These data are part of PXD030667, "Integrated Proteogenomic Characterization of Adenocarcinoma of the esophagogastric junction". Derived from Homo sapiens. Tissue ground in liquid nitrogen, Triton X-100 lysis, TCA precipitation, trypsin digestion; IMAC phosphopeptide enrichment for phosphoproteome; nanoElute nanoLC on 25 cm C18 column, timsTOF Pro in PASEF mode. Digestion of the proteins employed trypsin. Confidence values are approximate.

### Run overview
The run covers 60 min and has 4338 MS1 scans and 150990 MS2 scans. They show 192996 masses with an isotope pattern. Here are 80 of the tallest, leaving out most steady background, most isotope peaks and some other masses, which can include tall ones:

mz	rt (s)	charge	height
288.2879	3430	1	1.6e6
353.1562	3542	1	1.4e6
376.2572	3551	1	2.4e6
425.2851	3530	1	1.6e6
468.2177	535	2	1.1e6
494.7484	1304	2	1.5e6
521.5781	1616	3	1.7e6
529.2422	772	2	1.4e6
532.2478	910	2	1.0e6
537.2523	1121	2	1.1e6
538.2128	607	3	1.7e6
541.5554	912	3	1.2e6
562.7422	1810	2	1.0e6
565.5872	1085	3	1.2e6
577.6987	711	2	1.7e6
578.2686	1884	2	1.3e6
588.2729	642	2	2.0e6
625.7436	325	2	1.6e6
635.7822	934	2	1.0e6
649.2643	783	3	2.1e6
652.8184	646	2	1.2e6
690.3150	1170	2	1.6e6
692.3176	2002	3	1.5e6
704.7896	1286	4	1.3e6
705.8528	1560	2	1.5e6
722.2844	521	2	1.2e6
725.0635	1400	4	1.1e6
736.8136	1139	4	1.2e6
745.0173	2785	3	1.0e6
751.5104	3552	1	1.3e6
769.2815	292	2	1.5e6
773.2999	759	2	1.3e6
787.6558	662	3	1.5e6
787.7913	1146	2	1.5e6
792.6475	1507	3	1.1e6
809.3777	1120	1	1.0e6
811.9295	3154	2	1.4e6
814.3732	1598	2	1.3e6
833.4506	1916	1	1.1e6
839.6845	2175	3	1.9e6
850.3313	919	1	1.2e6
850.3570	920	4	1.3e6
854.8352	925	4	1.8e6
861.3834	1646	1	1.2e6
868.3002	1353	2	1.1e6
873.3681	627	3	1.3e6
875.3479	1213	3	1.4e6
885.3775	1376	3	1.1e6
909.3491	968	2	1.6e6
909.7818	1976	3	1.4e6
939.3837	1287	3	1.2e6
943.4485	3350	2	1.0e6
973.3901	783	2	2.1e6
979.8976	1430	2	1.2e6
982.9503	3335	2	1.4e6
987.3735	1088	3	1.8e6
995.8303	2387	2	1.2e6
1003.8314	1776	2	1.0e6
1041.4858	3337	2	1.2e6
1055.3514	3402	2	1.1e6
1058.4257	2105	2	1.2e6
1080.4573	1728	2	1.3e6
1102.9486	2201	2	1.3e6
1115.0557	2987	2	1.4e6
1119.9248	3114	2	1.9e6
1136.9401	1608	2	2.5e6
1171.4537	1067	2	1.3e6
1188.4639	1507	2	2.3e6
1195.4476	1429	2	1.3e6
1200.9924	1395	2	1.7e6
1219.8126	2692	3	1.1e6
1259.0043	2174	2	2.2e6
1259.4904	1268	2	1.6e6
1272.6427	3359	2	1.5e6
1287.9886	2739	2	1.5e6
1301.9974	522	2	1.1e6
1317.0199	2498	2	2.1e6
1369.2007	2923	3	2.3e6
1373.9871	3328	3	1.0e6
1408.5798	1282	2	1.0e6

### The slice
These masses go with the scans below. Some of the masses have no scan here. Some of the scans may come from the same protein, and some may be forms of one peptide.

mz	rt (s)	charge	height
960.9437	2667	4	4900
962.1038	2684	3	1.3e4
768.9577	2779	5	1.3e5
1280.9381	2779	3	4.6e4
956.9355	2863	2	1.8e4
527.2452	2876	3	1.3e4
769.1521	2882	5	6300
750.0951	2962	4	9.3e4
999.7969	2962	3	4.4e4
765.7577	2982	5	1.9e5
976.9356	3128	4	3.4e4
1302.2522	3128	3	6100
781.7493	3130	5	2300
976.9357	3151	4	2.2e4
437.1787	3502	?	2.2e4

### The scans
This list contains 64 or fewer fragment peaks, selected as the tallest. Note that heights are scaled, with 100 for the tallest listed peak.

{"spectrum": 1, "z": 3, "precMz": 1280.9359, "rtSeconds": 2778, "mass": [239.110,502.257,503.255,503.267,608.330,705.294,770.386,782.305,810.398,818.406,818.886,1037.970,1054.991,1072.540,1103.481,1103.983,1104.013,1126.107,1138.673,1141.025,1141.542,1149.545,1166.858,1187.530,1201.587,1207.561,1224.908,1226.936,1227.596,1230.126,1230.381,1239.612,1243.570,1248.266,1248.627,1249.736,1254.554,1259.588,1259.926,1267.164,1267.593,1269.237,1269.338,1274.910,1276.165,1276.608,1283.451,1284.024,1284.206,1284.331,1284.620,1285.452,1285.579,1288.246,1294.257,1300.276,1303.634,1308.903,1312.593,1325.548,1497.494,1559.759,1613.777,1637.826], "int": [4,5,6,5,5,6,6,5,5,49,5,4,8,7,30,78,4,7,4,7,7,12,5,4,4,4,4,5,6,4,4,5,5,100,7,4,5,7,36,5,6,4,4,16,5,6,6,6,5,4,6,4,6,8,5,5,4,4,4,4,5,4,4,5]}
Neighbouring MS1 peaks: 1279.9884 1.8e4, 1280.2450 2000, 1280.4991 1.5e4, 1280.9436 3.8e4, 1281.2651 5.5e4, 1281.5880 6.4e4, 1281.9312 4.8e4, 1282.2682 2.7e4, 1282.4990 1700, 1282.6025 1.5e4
Hits:
#1 NIS(+79.97)AGSLGSLLGHHHGQGAESDPHVTEPLM(+15.99)GGVPETR, probability 45%
#2 NISAGS(+79.97)LGSLLGHHHGQGAESDPHVTEPLM(+15.99)GGVPETR, probability 15%
What each peak is, assuming the first:
502.257,y4
1072.540,y10
1201.587,y11
818.406,y15++
1149.545,y34+++
1103.481,b22++
1284.620,y12-H2O
705.294,b7-H2O
1248.266,precursor-H3PO4+++
1259.588,precursor-CH4SO+++
1274.910,precursor-H2O+++
1103.983,b22++ iso1

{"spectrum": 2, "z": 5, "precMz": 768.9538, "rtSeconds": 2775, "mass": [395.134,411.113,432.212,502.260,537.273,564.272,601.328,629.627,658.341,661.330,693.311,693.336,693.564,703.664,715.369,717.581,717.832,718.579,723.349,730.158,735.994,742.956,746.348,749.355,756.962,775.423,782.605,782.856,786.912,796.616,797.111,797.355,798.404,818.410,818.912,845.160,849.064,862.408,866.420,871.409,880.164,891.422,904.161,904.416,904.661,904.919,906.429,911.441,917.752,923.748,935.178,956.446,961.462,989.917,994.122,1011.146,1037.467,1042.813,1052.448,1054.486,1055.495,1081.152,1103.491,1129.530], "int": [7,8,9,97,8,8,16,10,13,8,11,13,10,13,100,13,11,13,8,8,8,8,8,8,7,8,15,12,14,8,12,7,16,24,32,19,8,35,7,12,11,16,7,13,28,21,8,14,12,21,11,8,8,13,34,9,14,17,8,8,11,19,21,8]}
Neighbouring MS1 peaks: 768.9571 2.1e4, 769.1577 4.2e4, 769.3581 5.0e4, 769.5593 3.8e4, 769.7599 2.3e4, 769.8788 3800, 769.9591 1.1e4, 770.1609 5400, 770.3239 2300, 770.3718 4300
Hits:
#1 NIS(+79.97)AGSLGSLLGHHHGQGAESDPHVTEPLM(+15.99)GGVPETR, probability 30%
#2 NISAGS(+79.97)LGSLLGHHHGQGAESDPHVTEPLM(+15.99)GGVPETR, probability 15%
#3 NISAGSLGS(+79.97)LLGHHHGQGAESDPHVTEPLM(+15.99)GGVPETR, probability 10%
What each peak is, assuming the first:
502.260,y4
601.328,y5
658.341,y6
715.369,y7
862.408,y8
818.410,y15++
395.134,b3
1103.491,b22++
735.994,b22+++
923.748,b27+++
1042.813,b30+++
798.404,y8-CH4SO
1037.467,b21-NH3++
1054.486,b22-H3PO4++
749.355,precursor-H3PO4^5
564.272,internal-PHVTE
661.330,internal-PHVTEP
818.912,y15++ iso1

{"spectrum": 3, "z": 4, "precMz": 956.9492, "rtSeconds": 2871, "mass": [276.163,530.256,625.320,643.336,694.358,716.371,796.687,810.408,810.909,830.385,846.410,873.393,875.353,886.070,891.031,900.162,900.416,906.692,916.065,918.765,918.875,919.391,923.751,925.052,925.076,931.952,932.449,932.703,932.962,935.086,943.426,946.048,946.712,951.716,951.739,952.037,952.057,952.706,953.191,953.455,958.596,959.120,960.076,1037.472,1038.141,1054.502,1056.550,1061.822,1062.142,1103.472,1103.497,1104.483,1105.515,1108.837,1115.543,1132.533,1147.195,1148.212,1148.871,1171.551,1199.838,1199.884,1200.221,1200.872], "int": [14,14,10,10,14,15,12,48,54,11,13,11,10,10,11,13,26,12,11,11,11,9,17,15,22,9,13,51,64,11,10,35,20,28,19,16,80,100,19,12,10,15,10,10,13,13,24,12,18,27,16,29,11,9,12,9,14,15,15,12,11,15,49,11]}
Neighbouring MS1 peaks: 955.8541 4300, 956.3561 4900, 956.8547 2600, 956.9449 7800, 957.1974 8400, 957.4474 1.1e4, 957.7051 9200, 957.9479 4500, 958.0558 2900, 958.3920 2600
Hits:
#1 NISAGSLGS(+79.97)LLGHHHGQGAESDPHVTEPLMGGVPETR, probability 80%
What each peak is:
276.163,y2
846.410,y8
1056.550,y10
810.408,y15++
1132.533,y22++
1147.195,y33+++
1199.884,y35+++
900.162,y35++++
530.256,b6
643.336,b7
1103.497,b22++
923.751,b27+++
1037.472,b30+++
625.320,b7-H2O
953.455,b20-H3PO4++
1054.502,b22-H3PO4++
1171.551,b24-H3PO4++
932.449,precursor-H3PO4++++
952.706,precursor-NH3++++
810.909,y15++ iso1
900.416,y35++++ iso1
932.703,precursor-H3PO4++++ iso1
932.962,precursor-H3PO4++++ iso2
1200.221,y35+++ iso1

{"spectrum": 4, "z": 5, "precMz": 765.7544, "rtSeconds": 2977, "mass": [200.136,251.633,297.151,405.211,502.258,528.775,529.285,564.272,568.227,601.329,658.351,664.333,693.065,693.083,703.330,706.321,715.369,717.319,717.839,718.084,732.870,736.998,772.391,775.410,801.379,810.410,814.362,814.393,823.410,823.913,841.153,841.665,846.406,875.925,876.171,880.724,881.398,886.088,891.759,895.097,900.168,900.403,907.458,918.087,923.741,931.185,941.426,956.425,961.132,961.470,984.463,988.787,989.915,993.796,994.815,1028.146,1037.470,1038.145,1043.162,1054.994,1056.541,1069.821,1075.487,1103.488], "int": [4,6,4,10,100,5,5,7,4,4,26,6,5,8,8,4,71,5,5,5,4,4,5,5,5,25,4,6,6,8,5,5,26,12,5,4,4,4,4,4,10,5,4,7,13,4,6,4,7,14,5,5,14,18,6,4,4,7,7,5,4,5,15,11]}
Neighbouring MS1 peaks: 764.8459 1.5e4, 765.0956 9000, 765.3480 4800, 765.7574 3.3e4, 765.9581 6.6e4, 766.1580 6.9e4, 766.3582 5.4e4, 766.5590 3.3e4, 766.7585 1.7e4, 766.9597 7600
Hits:
#1 NIS(+79.97)AGSLGSLLGHHHGQGAESDPHVTEPLMGGVPETR, probability 35%
#2 NISAGS(+79.97)LGSLLGHHHGQGAESDPHVTEPLMGGVPETR, probability 20%
#3 NISAGSLGS(+79.97)LLGHHHGQGAESDPHVTEPLMGGVPETR, probability 20%
#4 NISAGSLGSLLGHHHGQGAES(+79.97)DPHVTEPLMGGVPETR, probability 10%
What each peak is, assuming the first:
405.211,y3
502.258,y4
251.633,y4++
601.329,y5
658.351,y6
715.369,y7
846.406,y8
1056.541,y10
528.775,y10++
810.410,y15++
1103.488,b22++
880.724,b26+++
923.741,b27+++
993.796,b29+++
1037.470,b30+++
1075.487,b32+++
297.151,b3-H3PO4
200.136,a2
564.272,internal-PHVTE

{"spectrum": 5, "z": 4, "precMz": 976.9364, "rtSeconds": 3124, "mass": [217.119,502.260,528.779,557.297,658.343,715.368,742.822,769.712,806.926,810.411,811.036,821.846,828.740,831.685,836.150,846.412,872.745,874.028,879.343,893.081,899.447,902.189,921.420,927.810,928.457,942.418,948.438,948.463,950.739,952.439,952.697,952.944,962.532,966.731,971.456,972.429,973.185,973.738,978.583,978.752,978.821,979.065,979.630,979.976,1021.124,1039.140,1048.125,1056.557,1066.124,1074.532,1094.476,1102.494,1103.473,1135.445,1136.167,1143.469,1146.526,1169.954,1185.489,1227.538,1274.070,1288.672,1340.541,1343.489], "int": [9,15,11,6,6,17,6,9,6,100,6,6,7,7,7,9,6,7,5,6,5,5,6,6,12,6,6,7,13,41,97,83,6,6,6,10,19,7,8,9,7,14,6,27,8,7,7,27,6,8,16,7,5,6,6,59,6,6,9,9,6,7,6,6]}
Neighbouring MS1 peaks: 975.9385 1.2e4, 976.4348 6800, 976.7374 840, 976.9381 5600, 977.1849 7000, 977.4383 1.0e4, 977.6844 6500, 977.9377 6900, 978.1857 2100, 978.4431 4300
Hits:
#1 NIS(+79.97)AGSLGS(+79.97)LLGHHHGQGAESDPHVTEPLMGGVPETR, probability 15%
#2 NIS(+79.97)AGS(+79.97)LGSLLGHHHGQGAESDPHVTEPLMGGVPETR, probability 15%
#3 NISAGS(+79.97)LGS(+79.97)LLGHHHGQGAESDPHVTEPLMGGVPETR, probability 10%
#4 NIS(+79.97)AGSLGSLLGHHHGQGAES(+79.97)DPHVTEPLMGGVPETR, probability 5%
What each peak is, assuming the first:
502.260,y4
658.343,y6
715.368,y7
846.412,y8
1056.557,y10
528.779,y10++
810.411,y15++
1143.469,b22++
1094.476,b22-H3PO4++
952.439,precursor-H3PO4++++
972.429,precursor-H2O++++
952.697,precursor-H3PO4++++ iso1
952.944,precursor-H3PO4++++ iso2

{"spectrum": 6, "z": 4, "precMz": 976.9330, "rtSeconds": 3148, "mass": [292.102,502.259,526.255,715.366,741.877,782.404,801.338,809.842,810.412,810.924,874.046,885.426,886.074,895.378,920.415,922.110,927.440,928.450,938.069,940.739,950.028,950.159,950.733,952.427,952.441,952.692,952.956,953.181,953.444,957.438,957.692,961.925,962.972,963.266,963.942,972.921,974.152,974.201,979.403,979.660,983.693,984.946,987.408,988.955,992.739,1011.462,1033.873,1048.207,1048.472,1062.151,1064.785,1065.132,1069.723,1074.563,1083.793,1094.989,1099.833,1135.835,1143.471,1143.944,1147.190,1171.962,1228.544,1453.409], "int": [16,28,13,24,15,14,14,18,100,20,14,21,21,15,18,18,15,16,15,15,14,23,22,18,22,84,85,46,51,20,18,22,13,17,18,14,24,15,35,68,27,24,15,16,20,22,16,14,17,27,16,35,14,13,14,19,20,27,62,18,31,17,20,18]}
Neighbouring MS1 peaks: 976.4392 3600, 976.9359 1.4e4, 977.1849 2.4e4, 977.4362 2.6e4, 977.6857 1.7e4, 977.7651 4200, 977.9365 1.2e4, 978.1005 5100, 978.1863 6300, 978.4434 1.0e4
Hits:
#1 NIS(+79.97)AGSLGS(+79.97)LLGHHHGQGAESDPHVTEPLMGGVPETR, probability 15%
#2 NIS(+79.97)AGS(+79.97)LGSLLGHHHGQGAESDPHVTEPLMGGVPETR, probability 15%
#3 NISAGS(+79.97)LGS(+79.97)LLGHHHGQGAESDPHVTEPLMGGVPETR, probability 10%
#4 NIS(+79.97)AGSLGSLLGHHHGQGAES(+79.97)DPHVTEPLMGGVPETR, probability 5%
What each peak is, assuming the first:
502.259,y4
715.366,y7
810.412,y15++
1147.190,y33+++
1143.471,b22++
952.441,precursor-H3PO4++++
952.692,precursor-H3PO4++++ iso1

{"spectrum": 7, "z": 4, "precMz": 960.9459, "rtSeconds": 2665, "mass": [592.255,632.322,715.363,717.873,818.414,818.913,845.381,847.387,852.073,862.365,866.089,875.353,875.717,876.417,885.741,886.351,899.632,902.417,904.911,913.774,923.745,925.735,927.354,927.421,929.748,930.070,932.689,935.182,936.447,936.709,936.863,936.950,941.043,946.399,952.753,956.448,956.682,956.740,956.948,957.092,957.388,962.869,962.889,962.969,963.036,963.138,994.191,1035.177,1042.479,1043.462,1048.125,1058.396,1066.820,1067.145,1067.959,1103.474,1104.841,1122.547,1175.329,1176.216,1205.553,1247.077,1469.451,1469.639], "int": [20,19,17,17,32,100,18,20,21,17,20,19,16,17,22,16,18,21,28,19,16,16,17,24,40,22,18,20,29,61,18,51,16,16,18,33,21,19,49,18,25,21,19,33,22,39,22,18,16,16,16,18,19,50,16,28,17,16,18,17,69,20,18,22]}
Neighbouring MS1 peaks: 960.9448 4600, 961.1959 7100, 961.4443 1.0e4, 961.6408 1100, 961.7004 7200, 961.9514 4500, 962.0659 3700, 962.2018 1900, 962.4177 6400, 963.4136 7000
Hits:
#1 NIS(+79.97)AGSLGSLLGHHHGQGAESDPHVTEPLM(+15.99)GGVPETR, probability 15%
#2 NISAGS(+79.97)LGSLLGHHHGQGAESDPHVTEPLM(+15.99)GGVPETR, probability 15%
#3 NISAGSLGS(+79.97)LLGHHHGQGAESDPHVTEPLM(+15.99)GGVPETR, probability 10%
What each peak is, assuming the first:
715.363,y7
818.414,y15++
852.073,y24+++
902.417,b18++
1103.474,b22++
923.745,b27+++
845.381,y8-NH3
936.447,precursor-H3PO4++++
956.448,precursor-H2O++++
956.682,precursor-NH3++++

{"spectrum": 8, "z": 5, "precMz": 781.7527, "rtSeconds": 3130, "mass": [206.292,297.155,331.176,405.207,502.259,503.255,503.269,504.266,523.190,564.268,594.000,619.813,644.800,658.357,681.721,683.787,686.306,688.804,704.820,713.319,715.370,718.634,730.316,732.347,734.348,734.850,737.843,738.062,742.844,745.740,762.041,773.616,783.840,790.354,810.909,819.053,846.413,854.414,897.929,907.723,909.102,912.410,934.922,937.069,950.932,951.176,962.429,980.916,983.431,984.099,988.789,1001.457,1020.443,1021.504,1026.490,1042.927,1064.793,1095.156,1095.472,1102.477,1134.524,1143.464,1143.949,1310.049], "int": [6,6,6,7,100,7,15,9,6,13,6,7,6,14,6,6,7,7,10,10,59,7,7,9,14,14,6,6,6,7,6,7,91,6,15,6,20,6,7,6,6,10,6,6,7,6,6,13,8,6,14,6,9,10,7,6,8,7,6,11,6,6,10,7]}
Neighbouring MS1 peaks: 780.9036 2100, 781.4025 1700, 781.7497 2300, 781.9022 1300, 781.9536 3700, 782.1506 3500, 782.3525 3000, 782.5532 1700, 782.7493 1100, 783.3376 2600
Hits:
#1 NIS(+79.97)AGSLGS(+79.97)LLGHHHGQGAESDPHVTEPLMGGVPETR, probability 25%
#2 NIS(+79.97)AGS(+79.97)LGSLLGHHHGQGAESDPHVTEPLMGGVPETR, probability 20%
#3 NIS(+79.97)AGSLGSLLGHHHGQGAES(+79.97)DPHVTEPLMGGVPETR, probability 15%
#4 NIS(+79.97)AGSLGSLLGHHHGQGAESDPHVT(+79.97)EPLMGGVPETR, probability 10%
What each peak is, assuming the first:
405.207,y3
502.259,y4
658.357,y6
715.370,y7
846.413,y8
523.190,b5
1143.464,b22++
1310.049,b25++
1020.443,b29+++
297.155,b3-H3PO4
962.429,b10-H3PO4

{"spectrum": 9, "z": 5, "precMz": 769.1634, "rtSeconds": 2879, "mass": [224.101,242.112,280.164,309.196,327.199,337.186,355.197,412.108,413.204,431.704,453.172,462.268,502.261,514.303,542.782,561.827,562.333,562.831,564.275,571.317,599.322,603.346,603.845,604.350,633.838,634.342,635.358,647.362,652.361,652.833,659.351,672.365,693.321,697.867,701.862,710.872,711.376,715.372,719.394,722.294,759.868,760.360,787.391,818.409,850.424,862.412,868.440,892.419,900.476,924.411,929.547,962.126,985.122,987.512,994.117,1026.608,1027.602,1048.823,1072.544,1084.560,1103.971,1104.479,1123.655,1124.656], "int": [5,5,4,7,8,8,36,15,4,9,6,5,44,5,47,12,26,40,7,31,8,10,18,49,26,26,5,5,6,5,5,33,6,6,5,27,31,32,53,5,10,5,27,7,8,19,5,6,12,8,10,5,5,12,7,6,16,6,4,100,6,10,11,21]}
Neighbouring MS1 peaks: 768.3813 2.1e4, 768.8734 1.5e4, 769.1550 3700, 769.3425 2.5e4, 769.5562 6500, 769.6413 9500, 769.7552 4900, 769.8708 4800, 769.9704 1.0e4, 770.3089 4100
Hits:
#1 NISAGSLGSLLGHHHGQGAES(+79.97)DPHVTEPLM(+15.99)GGVPETR selected as M+1, probability 45%
#2 NISAGSLGSLLGHHHGQGAESDPHVT(+79.97)EPLM(+15.99)GGVPETR selected as M+1, probability 10%
What each peak is, assuming the first:
502.261,y4
715.372,y7
862.412,y8
431.704,y8++
1072.544,y10
818.409,y15++
924.411,y25+++
787.391,b9
900.476,b10

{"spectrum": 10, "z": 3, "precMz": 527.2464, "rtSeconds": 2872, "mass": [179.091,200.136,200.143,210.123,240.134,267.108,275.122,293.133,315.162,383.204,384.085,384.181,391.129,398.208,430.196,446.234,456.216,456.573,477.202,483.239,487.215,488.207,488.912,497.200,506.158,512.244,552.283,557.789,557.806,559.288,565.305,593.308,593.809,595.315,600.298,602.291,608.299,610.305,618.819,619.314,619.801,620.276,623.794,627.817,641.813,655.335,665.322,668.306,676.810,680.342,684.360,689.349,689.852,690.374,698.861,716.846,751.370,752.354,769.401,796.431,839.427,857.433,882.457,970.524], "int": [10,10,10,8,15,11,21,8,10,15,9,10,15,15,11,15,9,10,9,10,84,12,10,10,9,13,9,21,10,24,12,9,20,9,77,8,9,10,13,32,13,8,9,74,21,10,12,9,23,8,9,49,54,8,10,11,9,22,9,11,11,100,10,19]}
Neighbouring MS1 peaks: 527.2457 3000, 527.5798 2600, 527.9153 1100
Hits:
#1 NIS(+79.97)AGSLGSLLGHHH, probability 98%
What each peak is:
293.133,y2
430.196,y3
487.215,y4
600.298,y5
857.433,y8
970.524,y9
557.789,y11++
593.308,y12++
676.810,y13++
275.122,y2-H2O
839.427,y8-H2O
627.817,y13-H3PO4++
684.360,y14-H3PO4++
210.123,b2-H2O
506.158,b5-NH3
512.244,b6-H3PO4
882.457,b10-H3PO4
595.315,b13-H3PO4++
200.136,a2

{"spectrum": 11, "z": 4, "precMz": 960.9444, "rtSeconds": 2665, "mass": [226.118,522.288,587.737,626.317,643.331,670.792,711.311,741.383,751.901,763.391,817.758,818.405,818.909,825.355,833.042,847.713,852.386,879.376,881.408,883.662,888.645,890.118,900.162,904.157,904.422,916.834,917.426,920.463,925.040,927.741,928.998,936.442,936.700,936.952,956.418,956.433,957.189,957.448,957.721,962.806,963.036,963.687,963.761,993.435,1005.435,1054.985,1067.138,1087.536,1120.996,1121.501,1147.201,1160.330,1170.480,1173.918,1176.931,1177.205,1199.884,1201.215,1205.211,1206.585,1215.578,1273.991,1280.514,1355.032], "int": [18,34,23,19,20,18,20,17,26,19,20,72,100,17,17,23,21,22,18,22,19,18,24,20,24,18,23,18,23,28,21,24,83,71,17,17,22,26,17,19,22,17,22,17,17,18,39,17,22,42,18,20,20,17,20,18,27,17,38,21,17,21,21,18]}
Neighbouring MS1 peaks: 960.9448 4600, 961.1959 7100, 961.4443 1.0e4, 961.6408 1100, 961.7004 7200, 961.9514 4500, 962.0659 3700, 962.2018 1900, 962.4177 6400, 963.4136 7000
Hits:
#1 NISAGSLGS(+79.97)LLGHHHGQGAESDPHVTEPLM(+15.99)GGVPETR, probability 10%
#2 NIS(+79.97)AGSLGSLLGHHHGQGAESDPHVTEPLM(+15.99)GGVPETR, probability 10%
#3 NISAGSLGSLLGHHHGQGAES(+79.97)DPHVTEPLM(+15.99)GGVPETR, probability 10%
#4 NISAGS(+79.97)LGSLLGHHHGQGAESDPHVTEPLM(+15.99)GGVPETR, probability 5%
What each peak is, assuming the first:
818.405,y15++
1205.211,y35+++
643.331,b7
626.317,b7-NH3
993.435,b20-H2O++
936.442,precursor-H3PO4++++
956.433,precursor-H2O++++
818.909,y15++ iso1
936.700,precursor-H3PO4++++ iso1
936.952,precursor-H3PO4++++ iso2

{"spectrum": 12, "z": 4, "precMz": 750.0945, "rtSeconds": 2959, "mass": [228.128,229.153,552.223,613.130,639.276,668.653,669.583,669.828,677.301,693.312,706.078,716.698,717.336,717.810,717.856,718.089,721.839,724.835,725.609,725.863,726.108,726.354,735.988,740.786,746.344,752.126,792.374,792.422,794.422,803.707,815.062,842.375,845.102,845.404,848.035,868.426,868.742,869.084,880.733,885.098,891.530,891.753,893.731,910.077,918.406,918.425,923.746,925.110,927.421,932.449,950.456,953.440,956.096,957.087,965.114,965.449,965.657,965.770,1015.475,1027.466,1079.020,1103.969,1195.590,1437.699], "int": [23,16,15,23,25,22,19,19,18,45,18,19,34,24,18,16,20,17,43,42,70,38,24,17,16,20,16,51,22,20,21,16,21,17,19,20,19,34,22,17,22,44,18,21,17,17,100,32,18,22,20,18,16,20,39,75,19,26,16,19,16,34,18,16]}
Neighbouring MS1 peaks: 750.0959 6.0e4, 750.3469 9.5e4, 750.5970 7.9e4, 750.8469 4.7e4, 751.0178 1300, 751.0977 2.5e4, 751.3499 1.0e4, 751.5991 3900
Hits: unidentified

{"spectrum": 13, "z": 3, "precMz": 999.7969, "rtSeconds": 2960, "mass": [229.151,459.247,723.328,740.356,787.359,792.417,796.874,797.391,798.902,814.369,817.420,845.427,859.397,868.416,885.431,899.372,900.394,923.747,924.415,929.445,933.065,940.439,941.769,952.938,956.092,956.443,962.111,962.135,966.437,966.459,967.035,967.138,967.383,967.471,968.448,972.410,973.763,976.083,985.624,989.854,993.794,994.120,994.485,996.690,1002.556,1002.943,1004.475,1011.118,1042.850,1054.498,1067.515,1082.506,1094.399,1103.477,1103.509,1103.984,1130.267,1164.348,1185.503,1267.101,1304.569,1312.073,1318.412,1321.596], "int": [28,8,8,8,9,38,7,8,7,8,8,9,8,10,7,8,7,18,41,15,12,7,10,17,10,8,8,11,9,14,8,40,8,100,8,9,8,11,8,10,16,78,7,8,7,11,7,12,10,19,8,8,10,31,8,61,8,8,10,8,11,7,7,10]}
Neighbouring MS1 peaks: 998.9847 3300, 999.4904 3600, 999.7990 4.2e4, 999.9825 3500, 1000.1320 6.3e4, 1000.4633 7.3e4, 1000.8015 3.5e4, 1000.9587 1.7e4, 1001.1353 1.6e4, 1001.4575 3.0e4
Hits:
#1 NIS(+79.97)AGSLGSLLGHHHGQGAESDPHVTEPL, probability 35%
#2 NISAGS(+79.97)LGSLLGHHHGQGAESDPHVTEPL, probability 20%
#3 NISAGSLGS(+79.97)LLGHHHGQGAESDPHVTEPL, probability 5%
What each peak is, assuming the first:
229.151,y2
459.247,y4
792.417,y7
994.485,y9
787.359,y15++
924.415,y17++
952.938,y18++
868.416,y26+++
1103.477,b22++
1054.498,b22-H3PO4++
1312.073,b26-NH3++
967.138,precursor-H3PO4+++
993.794,precursor-H2O+++
994.120,precursor-NH3+++
967.471,precursor-H3PO4+++ iso1
1103.984,b22++ iso1

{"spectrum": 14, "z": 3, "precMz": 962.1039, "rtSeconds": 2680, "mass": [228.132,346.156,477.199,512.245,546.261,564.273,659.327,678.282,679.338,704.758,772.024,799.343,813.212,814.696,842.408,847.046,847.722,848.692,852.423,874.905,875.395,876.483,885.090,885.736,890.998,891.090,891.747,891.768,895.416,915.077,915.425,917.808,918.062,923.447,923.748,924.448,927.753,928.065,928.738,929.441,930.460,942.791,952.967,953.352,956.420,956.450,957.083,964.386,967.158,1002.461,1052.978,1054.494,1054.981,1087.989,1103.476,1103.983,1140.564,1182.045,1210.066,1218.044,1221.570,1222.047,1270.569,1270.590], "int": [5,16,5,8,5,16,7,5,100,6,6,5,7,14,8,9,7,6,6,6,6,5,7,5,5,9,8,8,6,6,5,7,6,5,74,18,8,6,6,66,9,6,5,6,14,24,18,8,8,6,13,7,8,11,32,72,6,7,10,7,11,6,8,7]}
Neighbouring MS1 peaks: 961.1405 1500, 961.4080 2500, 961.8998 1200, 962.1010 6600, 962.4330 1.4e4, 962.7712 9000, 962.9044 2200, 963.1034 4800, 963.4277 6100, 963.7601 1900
Hits:
#1 NIS(+79.97)AGSLGSLLGHHHGQGAESDPHVTEP, probability 60%
#2 NISAGS(+79.97)LGSLLGHHHGQGAESDPHVTEP, probability 25%
What each peak is, assuming the first:
346.156,y3
679.338,y6
799.343,y15++
1052.978,y20++
1210.066,y24++
228.132,b2
1002.461,b20++
1103.476,b22++
564.273,y5-H2O
512.245,b6-H3PO4
1270.590,b13-NH3
1054.494,b22-H3PO4++
929.441,precursor-H3PO4+++
956.420,precursor-NH3+++
1103.983,b22++ iso1

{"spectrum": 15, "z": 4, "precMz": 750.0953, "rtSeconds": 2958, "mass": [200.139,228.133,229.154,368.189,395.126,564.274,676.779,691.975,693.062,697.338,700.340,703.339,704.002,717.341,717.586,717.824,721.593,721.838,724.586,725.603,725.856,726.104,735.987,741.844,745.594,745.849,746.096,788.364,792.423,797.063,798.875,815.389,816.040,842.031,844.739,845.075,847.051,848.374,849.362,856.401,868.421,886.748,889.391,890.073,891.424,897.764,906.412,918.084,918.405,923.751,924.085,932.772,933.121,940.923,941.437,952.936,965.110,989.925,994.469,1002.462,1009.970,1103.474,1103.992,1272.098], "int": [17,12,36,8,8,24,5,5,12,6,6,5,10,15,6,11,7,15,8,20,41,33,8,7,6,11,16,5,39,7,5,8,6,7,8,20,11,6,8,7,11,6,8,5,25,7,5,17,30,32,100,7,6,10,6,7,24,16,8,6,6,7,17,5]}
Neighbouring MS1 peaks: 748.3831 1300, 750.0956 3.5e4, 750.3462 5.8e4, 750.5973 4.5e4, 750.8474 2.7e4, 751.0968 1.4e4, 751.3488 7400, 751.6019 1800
Hits:
#1 NIS(+79.97)AGSLGSLLGHHHGQGAESDPHVTEPL, probability 45%
#2 NISAGSLGS(+79.97)LLGHHHGQGAESDPHVTEPL, probability 20%
#3 NISAGS(+79.97)LGSLLGHHHGQGAESDPHVTEPL, probability 15%
What each peak is, assuming the first:
229.154,y2
792.423,y7
994.469,y9
952.936,y18++
844.739,y25+++
868.421,y26+++
924.085,y27+++
228.133,b2
395.126,b3
1002.462,b20++
1103.474,b22++
735.987,b22+++
847.051,b25+++
923.751,b27+++
368.189,b4-H3PO4
849.362,b9-H2O
200.139,a2
725.603,precursor-H3PO4++++
745.594,precursor-H2O++++
745.849,precursor-NH3++++
564.274,internal-PHVTE
725.856,precursor-H3PO4++++ iso1
726.104,precursor-H3PO4++++ iso2
746.096,precursor-NH3++++ iso1
845.075,y25+++ iso1

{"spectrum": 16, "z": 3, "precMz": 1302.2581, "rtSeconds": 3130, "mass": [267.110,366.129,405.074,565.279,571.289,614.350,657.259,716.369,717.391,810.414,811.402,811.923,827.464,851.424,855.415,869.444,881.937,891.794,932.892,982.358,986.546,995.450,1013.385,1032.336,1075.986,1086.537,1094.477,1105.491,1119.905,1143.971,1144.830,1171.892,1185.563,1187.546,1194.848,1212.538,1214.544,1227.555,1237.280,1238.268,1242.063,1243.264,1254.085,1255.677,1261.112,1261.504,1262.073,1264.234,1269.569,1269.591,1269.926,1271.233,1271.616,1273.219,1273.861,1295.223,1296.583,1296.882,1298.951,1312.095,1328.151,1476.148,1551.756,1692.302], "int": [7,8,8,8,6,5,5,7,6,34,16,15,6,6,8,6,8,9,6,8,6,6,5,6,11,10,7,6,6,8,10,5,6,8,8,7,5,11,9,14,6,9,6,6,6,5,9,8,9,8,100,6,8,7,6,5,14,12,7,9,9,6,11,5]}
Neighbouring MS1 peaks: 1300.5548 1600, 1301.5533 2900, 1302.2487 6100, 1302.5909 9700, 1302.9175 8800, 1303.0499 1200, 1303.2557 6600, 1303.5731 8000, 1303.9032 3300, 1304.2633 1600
Hits:
#1 NIS(+79.97)AGS(+79.97)LGSLLGHHHGQGAESDPHVTEPLMGGVPETR, probability 30%
#2 NIS(+79.97)AGSLGS(+79.97)LLGHHHGQGAESDPHVTEPLMGGVPETR, probability 10%
#3 NISAGS(+79.97)LGS(+79.97)LLGHHHGQGAESDPHVTEPLMGGVPETR, probability 10%
What each peak is, assuming the first:
810.414,y15++
1269.591,y24++
1551.756,y30++
1264.234,y36+++
1094.477,b22-H3PO4++
1296.583,precursor-NH3+++

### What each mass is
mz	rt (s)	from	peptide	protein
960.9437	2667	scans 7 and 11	NIS(+79.97)AGSLGSLLGHHHGQGAESDPHVTEPLM(+15.99)GGVPETR (only a guess)	SLC4A2, if the peptide is right
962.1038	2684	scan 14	NIS(+79.97)AGSLGSLLGHHHGQGAESDPHVTEP (site uncertain)	SLC4A2
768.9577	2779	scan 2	NIS(+79.97)AGSLGSLLGHHHGQGAESDPHVTEPLM(+15.99)GGVPETR (only a guess)	SLC4A2, if the peptide is right
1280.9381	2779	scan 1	NIS(+79.97)AGSLGSLLGHHHGQGAESDPHVTEPLM(+15.99)GGVPETR (only a guess)	SLC4A2, if the peptide is right
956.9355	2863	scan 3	NISAGSLGS(+79.97)LLGHHHGQGAESDPHVTEPLMGGVPETR (uncertain)	SLC4A2, if the peptide is right
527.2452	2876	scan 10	NIS(+79.97)AGSLGSLLGHHH	SLC4A2
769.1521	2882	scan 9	NISAGSLGSLLGHHHGQGAES(+79.97)DPHVTEPLM(+15.99)GGVPETR selected as M+1 (only a guess)	SLC4A2, if the peptide is right
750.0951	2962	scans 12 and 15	NIS(+79.97)AGSLGSLLGHHHGQGAESDPHVTEPL (only a guess)	SLC4A2, if the peptide is right
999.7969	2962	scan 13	NIS(+79.97)AGSLGSLLGHHHGQGAESDPHVTEPL (only a guess)	SLC4A2, if the peptide is right
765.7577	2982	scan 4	NIS(+79.97)AGSLGSLLGHHHGQGAESDPHVTEPLMGGVPETR (site uncertain)	SLC4A2
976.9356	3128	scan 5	NIS(+79.97)AGSLGS(+79.97)LLGHHHGQGAESDPHVTEPLMGGVPETR (only a guess)	SLC4A2, if the peptide is right
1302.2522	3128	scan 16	NIS(+79.97)AGS(+79.97)LGSLLGHHHGQGAESDPHVTEPLMGGVPETR (only a guess)	SLC4A2, if the peptide is right
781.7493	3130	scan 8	NIS(+79.97)AGSLGS(+79.97)LLGHHHGQGAESDPHVTEPLMGGVPETR (only a guess)	SLC4A2, if the peptide is right
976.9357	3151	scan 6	NIS(+79.97)AGSLGS(+79.97)LLGHHHGQGAESDPHVTEPLMGGVPETR (only a guess)	SLC4A2, if the peptide is right
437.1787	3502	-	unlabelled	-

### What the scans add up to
- Scans 4, 10 and 14: 3 peptides of Anion exchange protein 2 (SLC4A2, P04920). These scans cover residues 441-477 of its 1241 residues. Scans 1, 2, 3, 5, 6, 7, 8, 9, 11, 13, 15 and 16 may belong here too.